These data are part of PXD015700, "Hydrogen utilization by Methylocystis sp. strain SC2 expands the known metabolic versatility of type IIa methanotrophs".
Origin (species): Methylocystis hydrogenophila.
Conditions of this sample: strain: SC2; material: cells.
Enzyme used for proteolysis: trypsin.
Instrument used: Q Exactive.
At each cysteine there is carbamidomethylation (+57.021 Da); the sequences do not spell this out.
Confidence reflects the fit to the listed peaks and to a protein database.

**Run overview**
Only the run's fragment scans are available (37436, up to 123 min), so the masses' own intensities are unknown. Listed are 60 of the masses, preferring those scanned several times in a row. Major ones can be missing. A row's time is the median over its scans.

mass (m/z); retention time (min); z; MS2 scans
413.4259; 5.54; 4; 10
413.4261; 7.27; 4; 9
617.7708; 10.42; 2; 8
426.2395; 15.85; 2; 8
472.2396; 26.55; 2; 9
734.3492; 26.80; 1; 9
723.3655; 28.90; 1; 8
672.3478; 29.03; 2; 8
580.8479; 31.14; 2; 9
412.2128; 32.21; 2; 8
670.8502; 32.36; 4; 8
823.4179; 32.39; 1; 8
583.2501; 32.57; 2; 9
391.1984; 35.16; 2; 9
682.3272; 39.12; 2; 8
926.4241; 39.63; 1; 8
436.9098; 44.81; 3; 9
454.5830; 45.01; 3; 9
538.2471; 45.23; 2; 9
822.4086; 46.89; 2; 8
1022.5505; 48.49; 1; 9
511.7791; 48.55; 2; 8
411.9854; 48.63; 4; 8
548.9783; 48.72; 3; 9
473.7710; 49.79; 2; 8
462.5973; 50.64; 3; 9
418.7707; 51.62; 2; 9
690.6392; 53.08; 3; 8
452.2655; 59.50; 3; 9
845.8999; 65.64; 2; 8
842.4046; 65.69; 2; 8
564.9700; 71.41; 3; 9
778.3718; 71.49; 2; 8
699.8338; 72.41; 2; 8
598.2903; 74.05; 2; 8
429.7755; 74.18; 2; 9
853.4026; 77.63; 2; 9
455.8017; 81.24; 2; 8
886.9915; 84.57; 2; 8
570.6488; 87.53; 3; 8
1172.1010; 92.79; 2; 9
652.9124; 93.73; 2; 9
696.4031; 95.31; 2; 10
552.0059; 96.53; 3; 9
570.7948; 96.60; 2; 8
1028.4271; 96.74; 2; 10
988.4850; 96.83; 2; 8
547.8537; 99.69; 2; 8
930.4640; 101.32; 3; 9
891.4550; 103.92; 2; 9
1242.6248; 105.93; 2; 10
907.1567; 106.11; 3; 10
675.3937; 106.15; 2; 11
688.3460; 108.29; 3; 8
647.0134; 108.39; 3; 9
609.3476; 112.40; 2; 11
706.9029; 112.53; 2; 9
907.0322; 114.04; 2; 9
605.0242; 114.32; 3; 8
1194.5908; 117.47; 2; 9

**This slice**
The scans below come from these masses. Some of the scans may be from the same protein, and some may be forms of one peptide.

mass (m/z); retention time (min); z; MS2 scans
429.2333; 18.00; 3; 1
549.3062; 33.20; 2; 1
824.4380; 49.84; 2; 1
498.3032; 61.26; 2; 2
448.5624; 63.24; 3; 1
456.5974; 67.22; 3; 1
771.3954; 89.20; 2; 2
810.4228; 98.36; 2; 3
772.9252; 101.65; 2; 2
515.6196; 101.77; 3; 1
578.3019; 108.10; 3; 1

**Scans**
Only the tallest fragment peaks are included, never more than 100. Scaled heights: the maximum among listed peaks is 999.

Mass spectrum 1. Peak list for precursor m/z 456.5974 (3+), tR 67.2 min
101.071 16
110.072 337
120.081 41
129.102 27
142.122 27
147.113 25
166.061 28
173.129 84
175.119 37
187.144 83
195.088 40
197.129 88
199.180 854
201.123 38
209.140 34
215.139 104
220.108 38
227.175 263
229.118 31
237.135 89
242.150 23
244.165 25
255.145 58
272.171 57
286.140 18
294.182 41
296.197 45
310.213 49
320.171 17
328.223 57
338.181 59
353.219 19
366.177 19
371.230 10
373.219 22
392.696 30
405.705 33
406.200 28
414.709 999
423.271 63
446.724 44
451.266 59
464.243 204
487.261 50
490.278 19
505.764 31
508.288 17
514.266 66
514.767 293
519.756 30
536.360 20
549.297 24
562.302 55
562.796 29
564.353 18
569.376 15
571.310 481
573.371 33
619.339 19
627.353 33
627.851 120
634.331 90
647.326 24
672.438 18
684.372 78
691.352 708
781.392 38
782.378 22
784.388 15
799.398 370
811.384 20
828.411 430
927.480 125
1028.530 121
Peptide call: LLITVHGFNTPR 0.99
Protein: Alpha/beta hydrolase (F7D13_04595, A0ABX6EF88, Methylocystis rosea)
Identified fragments:
m/z 110.072: H immonium
m/z 120.081: F immonium
m/z 173.129: TV-CO internal
m/z 175.119: y1+
m/z 187.144: IT-CO internal
m/z 195.088: HG internal
m/z 197.129: IT-H2O internal
m/z 199.180: a2+
m/z 201.123: TV internal
m/z 209.140: VH-CO internal
m/z 215.139: IT internal
m/z 227.175: b2+
m/z 237.135: VH internal
m/z 255.145: y2-NH3+
m/z 272.171: y2+
m/z 310.213: LIT-H2O internal
m/z 320.171: TVH-H2O internal
m/z 328.223: LIT internal
m/z 338.181: TVH internal
m/z 373.219: y3+
m/z 405.705: y7-H2O++
m/z 406.200: y7-NH3++
m/z 414.709: y7++
m/z 451.266: ITVH internal
m/z 464.243: y8++
m/z 487.261: y4+
m/z 505.764: y9-H2O++
m/z 514.767: y9++
m/z 562.302: y10-H2O++
m/z 562.796: y10-NH3++
m/z 571.310: y10++
m/z 619.339: y11-NH3++
m/z 627.851: y11++
m/z 634.331: y5+
m/z 691.352: y6+
m/z 811.384: y7-NH3+
m/z 828.411: y7+
m/z 927.480: y8+
m/z 1028.530: y9+

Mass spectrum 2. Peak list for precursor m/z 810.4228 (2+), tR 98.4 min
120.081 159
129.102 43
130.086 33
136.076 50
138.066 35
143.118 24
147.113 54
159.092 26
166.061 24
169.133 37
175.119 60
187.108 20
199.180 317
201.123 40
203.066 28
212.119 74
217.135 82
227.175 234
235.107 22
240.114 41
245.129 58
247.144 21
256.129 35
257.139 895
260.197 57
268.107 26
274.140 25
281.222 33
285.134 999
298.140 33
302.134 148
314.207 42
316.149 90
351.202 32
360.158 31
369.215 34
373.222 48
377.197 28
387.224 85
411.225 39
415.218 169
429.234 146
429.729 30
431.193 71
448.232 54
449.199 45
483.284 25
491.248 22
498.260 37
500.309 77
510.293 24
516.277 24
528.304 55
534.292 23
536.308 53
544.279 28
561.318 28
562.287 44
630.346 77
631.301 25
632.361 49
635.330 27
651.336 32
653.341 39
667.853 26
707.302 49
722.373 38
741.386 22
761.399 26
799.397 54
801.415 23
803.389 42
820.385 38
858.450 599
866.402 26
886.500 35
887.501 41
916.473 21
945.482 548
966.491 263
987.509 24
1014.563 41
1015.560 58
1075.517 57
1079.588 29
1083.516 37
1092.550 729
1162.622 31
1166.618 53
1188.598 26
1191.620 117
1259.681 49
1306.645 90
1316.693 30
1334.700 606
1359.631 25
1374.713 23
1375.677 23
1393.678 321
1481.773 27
Peptide call: ILSDVFSPEAIAAMR 0.99
Protein: Alpha/beta hydrolase (F7D13_04595, A0ABX6EF88, Methylocystis rosea)
Identified fragments:
m/z 120.081: F immonium
m/z 175.119: y1+
m/z 199.180: a2+
m/z 227.175: b2+
m/z 298.140: PEA internal
m/z 302.134: SDV internal
m/z 314.207: b3+
m/z 316.149: LSD internal
m/z 377.197: y3+
m/z 411.225: b4-H2O+
m/z 415.218: LSDV internal
m/z 429.234: b4+
m/z 429.729: y8++
m/z 448.232: y4+
m/z 500.309: a5+
m/z 510.293: b5-H2O+
m/z 528.304: b5+
m/z 561.318: y5+
m/z 632.361: y6+
m/z 761.399: y7+
m/z 801.415: precursor-H2O++
m/z 858.450: y8+
m/z 945.482: y9+
m/z 1075.517: y10-NH3+
m/z 1092.550: y10+
m/z 1191.620: y11+
m/z 1306.645: y12+
m/z 1375.677: y13-H2O+
m/z 1393.678: y13+

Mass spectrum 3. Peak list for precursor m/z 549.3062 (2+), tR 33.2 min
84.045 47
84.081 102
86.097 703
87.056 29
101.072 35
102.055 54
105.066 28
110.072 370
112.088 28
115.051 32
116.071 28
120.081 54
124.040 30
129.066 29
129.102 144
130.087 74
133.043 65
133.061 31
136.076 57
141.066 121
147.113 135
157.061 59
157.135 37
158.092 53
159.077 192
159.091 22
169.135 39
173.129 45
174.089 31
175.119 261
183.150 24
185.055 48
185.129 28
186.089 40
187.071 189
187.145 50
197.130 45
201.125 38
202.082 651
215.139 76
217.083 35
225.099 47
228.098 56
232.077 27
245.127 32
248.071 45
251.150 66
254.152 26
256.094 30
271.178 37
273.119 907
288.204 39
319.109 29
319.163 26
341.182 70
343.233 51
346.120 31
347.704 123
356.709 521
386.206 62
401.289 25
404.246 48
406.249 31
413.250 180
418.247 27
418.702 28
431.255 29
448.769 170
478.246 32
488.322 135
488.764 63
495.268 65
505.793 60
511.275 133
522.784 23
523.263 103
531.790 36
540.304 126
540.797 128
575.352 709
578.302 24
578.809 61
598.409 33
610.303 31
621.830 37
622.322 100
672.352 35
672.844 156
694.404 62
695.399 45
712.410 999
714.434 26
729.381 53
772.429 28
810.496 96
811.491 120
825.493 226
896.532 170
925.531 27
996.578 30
Peptide call: SNALHSSLIR 0.99
Protein: Alpha/beta hydrolase (F7D13_04595, A0ABX6EF88, Methylocystis rosea)
Identified fragments:
m/z 86.097: L/I immonium
m/z 87.056: N immonium
m/z 110.072: H immonium
m/z 112.088: R-NH3 immonium
m/z 157.135: AL-CO internal
m/z 158.092: y1-NH3+
m/z 173.129: SL-CO internal
m/z 174.089: a2+
m/z 175.119: y1+
m/z 185.055: b2-NH3+
m/z 185.129: AL internal
m/z 186.089: NA internal
m/z 201.125: SL internal
m/z 202.082: b2+
m/z 225.099: HS internal
m/z 245.127: a3+
m/z 251.150: LH internal
m/z 256.094: b3-NH3+
m/z 271.178: y2-NH3+
m/z 273.119: b3+
m/z 288.204: y2+
m/z 347.704: y6-H2O++
m/z 356.709: y6++
m/z 386.206: b4+
m/z 401.289: y3+
m/z 404.246: y7-H2O++
m/z 413.250: y7++
m/z 448.769: y8++
m/z 488.322: y4+
m/z 495.268: a5+
m/z 505.793: y9++
m/z 523.263: b5+
m/z 540.304: precursor-H2O++
m/z 540.797: precursor-NH3++
m/z 575.352: y5+
m/z 694.404: y6-H2O+
m/z 712.410: y6+
m/z 825.493: y7+
m/z 896.532: y8+

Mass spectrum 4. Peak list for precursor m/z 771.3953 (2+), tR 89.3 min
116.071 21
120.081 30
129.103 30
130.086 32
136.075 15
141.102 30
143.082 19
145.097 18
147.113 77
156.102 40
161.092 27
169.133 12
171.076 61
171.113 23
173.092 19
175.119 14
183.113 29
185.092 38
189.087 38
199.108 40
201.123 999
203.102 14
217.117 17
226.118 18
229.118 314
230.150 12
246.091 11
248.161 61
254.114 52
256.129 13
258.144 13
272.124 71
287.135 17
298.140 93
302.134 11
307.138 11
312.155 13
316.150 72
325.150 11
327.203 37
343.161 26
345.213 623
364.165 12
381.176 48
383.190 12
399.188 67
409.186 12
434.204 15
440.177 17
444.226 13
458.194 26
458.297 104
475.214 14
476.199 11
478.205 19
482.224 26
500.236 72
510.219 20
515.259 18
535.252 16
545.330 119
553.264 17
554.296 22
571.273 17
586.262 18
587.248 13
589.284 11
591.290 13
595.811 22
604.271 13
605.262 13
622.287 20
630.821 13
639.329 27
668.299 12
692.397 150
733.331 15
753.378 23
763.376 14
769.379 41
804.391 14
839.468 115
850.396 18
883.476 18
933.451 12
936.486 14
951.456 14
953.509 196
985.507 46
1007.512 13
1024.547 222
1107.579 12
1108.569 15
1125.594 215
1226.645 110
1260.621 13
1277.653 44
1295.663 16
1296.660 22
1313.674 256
Peptide call: N(+0.98)ISTTANFFSLPTK 0.98
Protein: Alpha/beta hydrolase (F7D13_04595, A0ABX6EF88, Methylocystis rosea)
Identified fragments:
m/z 120.081: F immonium
m/z 129.103: y1-H2O+
m/z 130.086: y1-NH3+
m/z 145.097: TA-CO internal
m/z 147.113: y1+
m/z 161.092: ST-CO internal
m/z 171.076: ST-H2O internal
m/z 171.113: PT-CO internal
m/z 173.092: TA internal
m/z 185.092: TT-H2O internal
m/z 189.087: ST internal
m/z 199.108: PT internal
m/z 201.123: a2+
m/z 203.102: TT internal
m/z 229.118: b2+
m/z 230.150: y2-H2O+
m/z 248.161: y2+
m/z 287.135: TAN internal
m/z 298.140: b3-H2O+
m/z 316.150: b3+
m/z 327.203: y3-H2O+
m/z 345.213: y3+
m/z 399.188: b4-H2O+
m/z 409.186: NFF internal
m/z 434.204: TANF internal
m/z 458.297: y4+
m/z 500.236: b5-H2O+
m/z 545.330: y5+
m/z 554.296: y10-H2O++
m/z 571.273: b6-H2O+
m/z 589.284: b6+
m/z 692.397: y6+
m/z 839.468: y7+
m/z 850.396: b8+
m/z 936.486: y8-NH3+
m/z 953.509: y8+
m/z 1007.512: y9-NH3+
m/z 1024.547: y9+
m/z 1107.579: y10-H2O+
m/z 1108.569: y10-NH3+
m/z 1125.594: y10+
m/z 1226.645: y11+
m/z 1295.663: y12-H2O+
m/z 1296.660: y12-H2O+ 13C
m/z 1313.674: y12+

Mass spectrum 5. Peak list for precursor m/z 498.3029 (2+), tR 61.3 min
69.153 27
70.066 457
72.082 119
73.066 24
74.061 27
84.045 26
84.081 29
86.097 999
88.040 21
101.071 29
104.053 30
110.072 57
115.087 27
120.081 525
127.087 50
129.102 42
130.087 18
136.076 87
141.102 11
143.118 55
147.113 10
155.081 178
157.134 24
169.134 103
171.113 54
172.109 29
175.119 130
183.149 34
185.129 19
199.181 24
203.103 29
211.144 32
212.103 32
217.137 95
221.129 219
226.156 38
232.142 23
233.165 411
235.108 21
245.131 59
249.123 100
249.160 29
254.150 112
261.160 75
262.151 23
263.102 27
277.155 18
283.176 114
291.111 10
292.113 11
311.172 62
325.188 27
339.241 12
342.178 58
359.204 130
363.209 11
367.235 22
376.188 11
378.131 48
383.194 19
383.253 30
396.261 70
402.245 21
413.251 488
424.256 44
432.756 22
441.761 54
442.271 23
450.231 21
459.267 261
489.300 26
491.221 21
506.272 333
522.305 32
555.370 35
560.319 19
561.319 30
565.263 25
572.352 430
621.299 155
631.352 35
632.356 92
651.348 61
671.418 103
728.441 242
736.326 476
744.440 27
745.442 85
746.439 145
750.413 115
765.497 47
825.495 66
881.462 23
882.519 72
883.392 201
Peptide call: LGPGVIGNLR 0.99
Protein: SH3 domain-containing protein (F7D13_10085, A0ABX6EHV5, Methylocystis rosea)
Identified fragments:
m/z 70.066: P immonium
m/z 72.082: V immonium
m/z 86.097: L/I immonium
m/z 127.087: GP-CO internal
m/z 143.118: a2+
m/z 155.081: GP internal
m/z 171.113: b2+
m/z 175.119: y1+
m/z 212.103: GPG internal
m/z 254.150: PGV internal
m/z 311.172: GPGV internal
m/z 325.188: b4+
m/z 367.235: PGVI internal
m/z 396.261: a5+
m/z 402.245: y3+
m/z 413.251: y8++
m/z 424.256: b5+
m/z 441.761: y9++
m/z 459.267: y4+
m/z 489.300: precursor-H2O++
m/z 572.352: y5+
m/z 671.418: y6+
m/z 728.441: y7+
m/z 825.495: y8+
m/z 882.519: y9+

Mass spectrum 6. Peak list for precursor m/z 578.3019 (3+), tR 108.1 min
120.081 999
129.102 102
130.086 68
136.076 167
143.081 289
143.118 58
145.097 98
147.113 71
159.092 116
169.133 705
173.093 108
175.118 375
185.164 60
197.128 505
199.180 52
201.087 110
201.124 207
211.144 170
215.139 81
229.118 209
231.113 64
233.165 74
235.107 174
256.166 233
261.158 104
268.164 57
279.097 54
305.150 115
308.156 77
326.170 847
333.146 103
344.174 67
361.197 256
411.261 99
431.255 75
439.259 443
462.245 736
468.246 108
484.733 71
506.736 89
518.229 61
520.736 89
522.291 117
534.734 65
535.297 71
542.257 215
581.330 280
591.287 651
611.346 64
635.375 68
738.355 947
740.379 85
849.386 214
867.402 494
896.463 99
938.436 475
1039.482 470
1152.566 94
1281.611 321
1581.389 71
Peptide call: AALPVEITAEFETWR 0.99
Protein: a variant or close relative of SH3 domain-containing protein (F7D13_10085, A0ABX6EHV5, Methylocystis rosea)
Identified fragments:
m/z 120.081: F immonium
m/z 143.081: b2+
m/z 145.097: TA-CO internal
m/z 159.092: W immonium
m/z 169.133: PV-CO internal
m/z 173.093: TA internal
m/z 175.118: y1+
m/z 197.128: PV internal
m/z 201.087: AE internal
m/z 201.124: VE-CO internal
m/z 211.144: LP internal
m/z 215.139: IT internal
m/z 229.118: VE internal
m/z 256.166: b3+
m/z 326.170: PVE internal
m/z 344.174: y2-NH3+
m/z 361.197: y2+
m/z 462.245: y3+
m/z 581.330: b6+
m/z 591.287: y4+
m/z 738.355: y5+
m/z 849.386: y6-H2O+
m/z 867.402: y6+
m/z 938.436: y7+
m/z 1039.482: y8+
m/z 1152.566: y9+
m/z 1281.611: y10+

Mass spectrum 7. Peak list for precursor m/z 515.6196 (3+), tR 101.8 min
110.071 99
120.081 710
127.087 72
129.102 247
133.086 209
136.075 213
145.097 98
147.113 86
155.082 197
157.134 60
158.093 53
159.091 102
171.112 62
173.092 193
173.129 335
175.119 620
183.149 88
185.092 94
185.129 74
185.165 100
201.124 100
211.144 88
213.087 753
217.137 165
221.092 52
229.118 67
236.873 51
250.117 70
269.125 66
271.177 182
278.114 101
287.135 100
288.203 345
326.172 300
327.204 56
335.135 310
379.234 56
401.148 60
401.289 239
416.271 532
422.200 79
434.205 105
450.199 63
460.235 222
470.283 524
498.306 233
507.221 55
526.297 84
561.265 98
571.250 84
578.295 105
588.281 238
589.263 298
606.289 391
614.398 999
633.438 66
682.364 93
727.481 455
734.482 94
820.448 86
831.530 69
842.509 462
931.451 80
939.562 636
Peptide call: ATNYGVPDLVNLIR 0.99
Protein: Alpha/beta hydrolase (F7D13_04595, A0ABX6EF88, Methylocystis rosea)
Identified fragments:
m/z 136.075: Y immonium
m/z 145.097: a2+
m/z 155.082: b2-H2O+
m/z 158.093: y1-NH3+
m/z 173.092: b2+
m/z 175.119: y1+
m/z 185.092: PD-CO internal
m/z 201.124: DL-CO internal
m/z 213.087: PD internal
m/z 221.092: YG internal
m/z 229.118: DL internal
m/z 250.117: NY-CO internal
m/z 269.125: b3-H2O+
m/z 271.177: y2-NH3+
m/z 278.114: NY internal
m/z 287.135: b3+
m/z 288.203: y2+
m/z 326.172: PDL internal
m/z 327.204: LVN internal
m/z 335.135: NYG internal
m/z 401.289: y3+
m/z 434.205: NYGV internal
m/z 450.199: b4+
m/z 470.283: y8++
m/z 498.306: y4-NH3+
m/z 507.221: b5+
m/z 578.295: a6+
m/z 588.281: b6-H2O+
m/z 589.263: b6-NH3+
m/z 606.289: b6+
m/z 614.398: y5+
m/z 727.481: y6+
m/z 842.509: y7+
m/z 931.451: b9+
m/z 939.562: y8+

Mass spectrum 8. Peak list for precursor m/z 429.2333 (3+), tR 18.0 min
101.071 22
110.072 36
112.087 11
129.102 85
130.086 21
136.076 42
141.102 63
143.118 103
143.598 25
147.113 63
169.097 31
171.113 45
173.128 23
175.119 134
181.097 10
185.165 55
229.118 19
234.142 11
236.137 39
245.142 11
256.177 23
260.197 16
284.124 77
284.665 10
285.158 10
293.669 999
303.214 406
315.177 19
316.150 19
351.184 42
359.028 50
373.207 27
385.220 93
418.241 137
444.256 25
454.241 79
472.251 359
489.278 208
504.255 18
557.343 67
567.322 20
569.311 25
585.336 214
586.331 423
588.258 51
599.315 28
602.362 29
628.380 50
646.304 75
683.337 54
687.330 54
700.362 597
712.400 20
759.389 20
Peptide call: VPDAGFIPADRK 0.90
Protein: phosphoserine transaminase (LMG27198_02170, A0A9W6GQU4, Methylocystis echinoides)
Identified fragments:
m/z 112.087: R-NH3 immonium
m/z 129.102: y1-H2O+
m/z 130.086: y1-NH3+
m/z 141.102: PA-CO internal
m/z 143.598: y2-NH3++
m/z 147.113: y1+
m/z 169.097: PA internal
m/z 236.137: y4-H2O++
m/z 245.142: y4++
m/z 284.124: PDA internal
m/z 284.665: y5-H2O++
m/z 285.158: y5-NH3++
m/z 293.669: y5++
m/z 303.214: y2+
m/z 418.241: y3+
m/z 472.251: y4-NH3+
m/z 489.278: y4+
m/z 586.331: y5+
m/z 700.362: b7+

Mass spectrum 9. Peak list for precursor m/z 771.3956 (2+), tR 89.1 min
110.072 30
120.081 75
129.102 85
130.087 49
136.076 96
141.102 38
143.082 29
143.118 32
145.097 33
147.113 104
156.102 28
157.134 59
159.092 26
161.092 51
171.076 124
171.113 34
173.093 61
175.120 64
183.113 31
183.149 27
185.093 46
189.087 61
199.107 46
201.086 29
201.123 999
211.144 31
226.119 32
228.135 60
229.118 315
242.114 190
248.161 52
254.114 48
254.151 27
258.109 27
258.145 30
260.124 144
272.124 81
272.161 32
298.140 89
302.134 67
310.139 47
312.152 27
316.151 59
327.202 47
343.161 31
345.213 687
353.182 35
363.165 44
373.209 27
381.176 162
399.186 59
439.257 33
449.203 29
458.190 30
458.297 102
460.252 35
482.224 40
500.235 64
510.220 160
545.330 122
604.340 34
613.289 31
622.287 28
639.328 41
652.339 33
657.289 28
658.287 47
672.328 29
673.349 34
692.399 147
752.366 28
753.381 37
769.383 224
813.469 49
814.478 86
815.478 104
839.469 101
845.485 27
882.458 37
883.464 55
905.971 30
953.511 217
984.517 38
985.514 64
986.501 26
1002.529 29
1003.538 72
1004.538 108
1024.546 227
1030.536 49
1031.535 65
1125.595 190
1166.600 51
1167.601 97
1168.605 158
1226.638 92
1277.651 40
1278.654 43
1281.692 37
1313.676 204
The same precursor as scan 4 and at about the same time. Recurring here: that scan's y5+, y6+, y7+, y8+, y9+, y10+, y11+ and y12+.
Peptide call: N(+0.98)ISTTANFFSLPTK 0.90
Protein: Alpha/beta hydrolase (F7D13_04595, A0ABX6EF88, Methylocystis rosea)
Identified fragments:
m/z 120.081: F immonium
m/z 129.102: y1-H2O+
m/z 130.087: y1-NH3+
m/z 145.097: TA-CO internal
m/z 147.113: y1+
m/z 161.092: ST-CO internal
m/z 171.076: ST-H2O internal
m/z 171.113: PT-CO internal
m/z 173.093: TA internal
m/z 183.149: LP-CO internal
m/z 189.087: ST internal
m/z 199.107: PT internal
m/z 201.123: a2+
m/z 211.144: LP internal
m/z 229.118: b2+
m/z 248.161: y2+
m/z 298.140: b3-H2O+
m/z 316.151: b3+
m/z 327.202: y3-H2O+
m/z 345.213: y3+
m/z 399.186: b4-H2O+
m/z 458.297: y4+
m/z 500.235: b5-H2O+
m/z 545.330: y5+
m/z 692.399: y6+
m/z 839.469: y7+
m/z 953.511: y8+
m/z 1024.546: y9+
m/z 1125.595: y10+
m/z 1226.638: y11+
m/z 1313.676: y12+

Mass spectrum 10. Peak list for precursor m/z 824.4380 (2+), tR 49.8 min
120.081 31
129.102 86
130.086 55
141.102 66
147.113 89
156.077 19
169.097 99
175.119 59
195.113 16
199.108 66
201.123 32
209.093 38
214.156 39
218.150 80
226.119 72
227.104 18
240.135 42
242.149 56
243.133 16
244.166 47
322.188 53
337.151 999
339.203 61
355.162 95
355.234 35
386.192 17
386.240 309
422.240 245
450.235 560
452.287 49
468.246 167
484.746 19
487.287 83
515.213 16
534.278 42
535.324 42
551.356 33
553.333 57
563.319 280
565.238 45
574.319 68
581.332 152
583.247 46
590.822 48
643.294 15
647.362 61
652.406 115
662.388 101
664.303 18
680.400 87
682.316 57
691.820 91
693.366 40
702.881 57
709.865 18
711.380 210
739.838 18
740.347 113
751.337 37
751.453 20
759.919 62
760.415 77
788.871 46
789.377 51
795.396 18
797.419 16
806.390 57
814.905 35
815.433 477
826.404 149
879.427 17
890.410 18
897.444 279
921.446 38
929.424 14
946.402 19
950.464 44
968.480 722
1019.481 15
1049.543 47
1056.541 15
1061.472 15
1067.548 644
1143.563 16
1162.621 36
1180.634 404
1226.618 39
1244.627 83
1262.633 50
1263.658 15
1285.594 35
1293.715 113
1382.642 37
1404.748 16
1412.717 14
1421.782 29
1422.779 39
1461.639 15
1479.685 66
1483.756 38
Peptide call: EPQLLVAADH(+15.99)ATPAAK 0.30; other 0.70
Protein: SH3 domain-containing protein (F7D13_10085, A0ABX6EHV5, Methylocystis rosea), if the peptide is right
Identified fragments:
m/z 129.102: y1-H2O+
m/z 130.086: y1-NH3+
m/z 141.102: PA-CO internal
m/z 147.113: y1+
m/z 169.097: PA internal
m/z 199.108: a2+
m/z 201.123: y2-NH3+
m/z 209.093: b2-H2O+
m/z 214.156: QL-CO internal
m/z 218.150: y2+
m/z 226.119: PQ internal
m/z 227.104: b2+
m/z 240.135: PAA internal
m/z 242.149: QL internal
m/z 337.151: b3-H2O+
m/z 339.203: PQL internal
m/z 355.162: b3+
m/z 355.234: QLL internal
m/z 386.240: y4+
m/z 450.235: b4-H2O+
m/z 452.287: PQLL internal
m/z 468.246: b4+
m/z 484.746: y10++
m/z 487.287: y5+
m/z 534.278: y11++
m/z 551.356: PQLLV internal
m/z 553.333: a5+
m/z 563.319: b5-H2O+
m/z 581.332: b5+
m/z 590.822: y12++
m/z 647.362: y13++
m/z 652.406: a6+
m/z 662.388: b6-H2O+
m/z 680.400: b6+
m/z 693.366: y7-H2O+
m/z 702.881: y14-NH3++
m/z 711.380: y7+
m/z 759.919: y15++
m/z 760.415: y15++ 13C
m/z 815.433: precursor-H2O++
m/z 826.404: y8+
m/z 879.427: y9-H2O+
m/z 897.444: y9+
m/z 950.464: y10-H2O+
m/z 968.480: y10+
m/z 1049.543: y11-H2O+
m/z 1067.548: y11+
m/z 1162.621: y12-H2O+
m/z 1180.634: y12+
m/z 1244.627: b12-H2O+
m/z 1262.633: b12+
m/z 1293.715: y13+
m/z 1404.748: y14-NH3+
m/z 1412.717: b14-H2O+
m/z 1421.782: y14+
m/z 1422.779: y14+ 13C
m/z 1483.756: b15-H2O+

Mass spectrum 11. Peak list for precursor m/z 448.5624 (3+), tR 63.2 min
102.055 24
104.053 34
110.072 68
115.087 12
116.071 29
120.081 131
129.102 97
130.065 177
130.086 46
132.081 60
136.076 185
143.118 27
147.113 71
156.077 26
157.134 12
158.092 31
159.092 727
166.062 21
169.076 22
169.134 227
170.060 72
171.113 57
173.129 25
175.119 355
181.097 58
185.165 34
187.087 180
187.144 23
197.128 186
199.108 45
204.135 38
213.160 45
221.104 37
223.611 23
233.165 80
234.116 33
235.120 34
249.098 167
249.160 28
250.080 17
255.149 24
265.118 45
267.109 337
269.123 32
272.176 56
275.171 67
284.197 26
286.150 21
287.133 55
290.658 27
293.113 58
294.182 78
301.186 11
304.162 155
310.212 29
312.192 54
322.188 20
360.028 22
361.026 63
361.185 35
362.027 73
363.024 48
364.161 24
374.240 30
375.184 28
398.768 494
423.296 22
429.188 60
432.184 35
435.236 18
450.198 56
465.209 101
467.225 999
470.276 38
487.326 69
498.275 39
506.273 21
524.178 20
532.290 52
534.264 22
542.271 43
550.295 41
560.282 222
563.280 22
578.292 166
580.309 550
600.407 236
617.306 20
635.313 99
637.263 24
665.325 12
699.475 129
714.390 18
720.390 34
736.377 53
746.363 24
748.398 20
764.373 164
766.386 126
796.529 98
Peptide call: EHPTLWIYER 0.99
Protein: SH3 domain-containing protein (F7D13_10085, A0ABX6EHV5, Methylocystis rosea)
Identified fragments:
m/z 102.055: a1+
m/z 110.072: H immonium
m/z 136.076: Y immonium
m/z 158.092: y1-NH3+
m/z 159.092: W immonium
m/z 171.113: PT-CO internal
m/z 175.119: y1+
m/z 181.097: PT-H2O internal
m/z 199.108: PT internal
m/z 234.116: y3++
m/z 235.120: HP internal
m/z 249.098: b2-H2O+
m/z 265.118: YE-CO internal
m/z 267.109: b2+
m/z 286.150: y2-H2O+
m/z 287.133: y2-NH3+
m/z 290.658: y4++
m/z 293.113: YE internal
m/z 294.182: PTL-H2O internal
m/z 304.162: y2+
m/z 312.192: PTL internal
m/z 364.161: b3+
m/z 375.184: y5-NH3++
m/z 450.198: y3-NH3+
m/z 465.209: b4+
m/z 467.225: y3+
m/z 498.275: PTLW internal
m/z 550.295: a5+
m/z 560.282: b5-H2O+
m/z 563.280: y4-NH3+
m/z 578.292: b5+
m/z 580.309: y4+
m/z 736.377: a6+
m/z 746.363: b6-H2O+
m/z 764.373: b6+
m/z 766.386: y5+
Probably co-isolated: VPVLLVAGK [z=2] - y1+ 147.113, b2+ 197.128, y2+ 204.135, y3+ 275.171, y4+ 374.240, y5+ 487.326, y6+ 600.407, y7+ 699.475, y8+ 796.529

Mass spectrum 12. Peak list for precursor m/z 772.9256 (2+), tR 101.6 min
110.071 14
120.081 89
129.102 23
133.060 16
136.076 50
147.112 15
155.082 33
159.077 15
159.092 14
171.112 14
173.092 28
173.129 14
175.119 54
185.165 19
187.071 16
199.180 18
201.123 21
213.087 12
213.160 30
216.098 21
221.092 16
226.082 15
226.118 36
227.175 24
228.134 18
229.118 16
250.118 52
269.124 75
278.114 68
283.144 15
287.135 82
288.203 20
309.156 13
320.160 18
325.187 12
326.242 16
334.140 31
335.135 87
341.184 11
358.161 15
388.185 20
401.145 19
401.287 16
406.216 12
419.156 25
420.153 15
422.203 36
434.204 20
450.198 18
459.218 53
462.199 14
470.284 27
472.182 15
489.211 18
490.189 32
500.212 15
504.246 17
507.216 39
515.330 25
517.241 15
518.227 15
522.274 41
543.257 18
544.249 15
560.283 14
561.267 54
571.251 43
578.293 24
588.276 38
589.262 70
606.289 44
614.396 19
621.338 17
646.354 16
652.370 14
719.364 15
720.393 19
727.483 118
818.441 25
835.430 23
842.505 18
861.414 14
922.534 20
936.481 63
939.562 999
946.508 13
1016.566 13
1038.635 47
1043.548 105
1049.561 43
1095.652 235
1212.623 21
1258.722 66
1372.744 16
Same neutral mass as scan 7, in a different charge state and at about the same time. Recurring here: scan 7's y1+, y2+, y3+, y5+, y6+, y7+, y8+ and y8++.
Peptide call: ATNYGVPDLVNLIR 0.99
Protein: Alpha/beta hydrolase (F7D13_04595, A0ABX6EF88, Methylocystis rosea)
Identified fragments:
m/z 136.076: Y immonium
m/z 155.082: b2-H2O+
m/z 173.092: b2+
m/z 175.119: y1+
m/z 185.165: LV-CO internal
m/z 199.180: LI-CO internal
m/z 201.123: DL-CO internal
m/z 213.087: PD internal
m/z 213.160: LV internal
m/z 216.098: TN internal
m/z 221.092: YG internal
m/z 227.175: LI internal
m/z 228.134: NL internal
m/z 229.118: DL internal
m/z 250.118: NY-CO internal
m/z 269.124: b3-H2O+
m/z 278.114: NY internal
m/z 287.135: b3+
m/z 288.203: y2+
m/z 320.160: YGV internal
m/z 335.135: NYG internal
m/z 401.287: y3+
m/z 422.203: a4+
m/z 434.204: NYGV internal
m/z 450.198: b4+
m/z 470.284: y8++
m/z 489.211: b5-H2O+
m/z 490.189: b5-NH3+
m/z 507.216: b5+
m/z 515.330: y4+
m/z 578.293: a6+
m/z 588.276: b6-H2O+
m/z 589.262: b6-NH3+
m/z 606.289: b6+
m/z 614.396: y5+
m/z 652.370: PDLVNL internal
m/z 727.483: y6+
m/z 842.505: y7+
m/z 922.534: y8-NH3+
m/z 939.562: y8+
m/z 1038.635: y9+
m/z 1095.652: y10+
m/z 1258.722: y11+

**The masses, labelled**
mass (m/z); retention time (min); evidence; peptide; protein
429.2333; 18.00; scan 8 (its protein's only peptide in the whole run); VPDAGFIPADRK; phosphoserine transaminase (A0A9W6GQU4) (rests on one peptide)
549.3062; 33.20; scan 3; SNALHSSLIR; Alpha/beta hydrolase (A0ABX6EF88)
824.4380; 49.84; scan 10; EPQLLVAADH(+15.99)ATPAAK (only a guess); SH3 domain-containing protein (A0ABX6EHV5), if the peptide is right
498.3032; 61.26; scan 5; LGPGVIGNLR; SH3 domain-containing protein (A0ABX6EHV5)
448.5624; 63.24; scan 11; EHPTLWIYER; SH3 domain-containing protein (A0ABX6EHV5)
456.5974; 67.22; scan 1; LLITVHGFNTPR; Alpha/beta hydrolase (A0ABX6EF88)
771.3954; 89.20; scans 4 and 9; N(+0.98)ISTTANFFSLPTK; Alpha/beta hydrolase (A0ABX6EF88)
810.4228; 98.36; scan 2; ILSDVFSPEAIAAMR; Alpha/beta hydrolase (A0ABX6EF88)
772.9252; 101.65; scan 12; ATNYGVPDLVNLIR; Alpha/beta hydrolase (A0ABX6EF88)
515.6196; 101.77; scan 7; ATNYGVPDLVNLIR; Alpha/beta hydrolase (A0ABX6EF88)
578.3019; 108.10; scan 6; AALPVEITAEFETWR; a variant or close relative of SH3 domain-containing protein (A0ABX6EHV5)

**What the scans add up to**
- Scans 1, 2, 3, 4, 7, 9 and 12: 5 peptides of Alpha/beta hydrolase (F7D13_04595, A0ABX6EF88, Methylocystis rosea). These scans cover residues 68-79, 191-204, 245-259, 305-314 and 331-344 of its 515 residues.
- Scans 5, 6 and 11: 3 peptides of SH3 domain-containing protein (F7D13_10085, A0ABX6EHV5, Methylocystis rosea) or of its close relatives. Scan 10 may belong here too.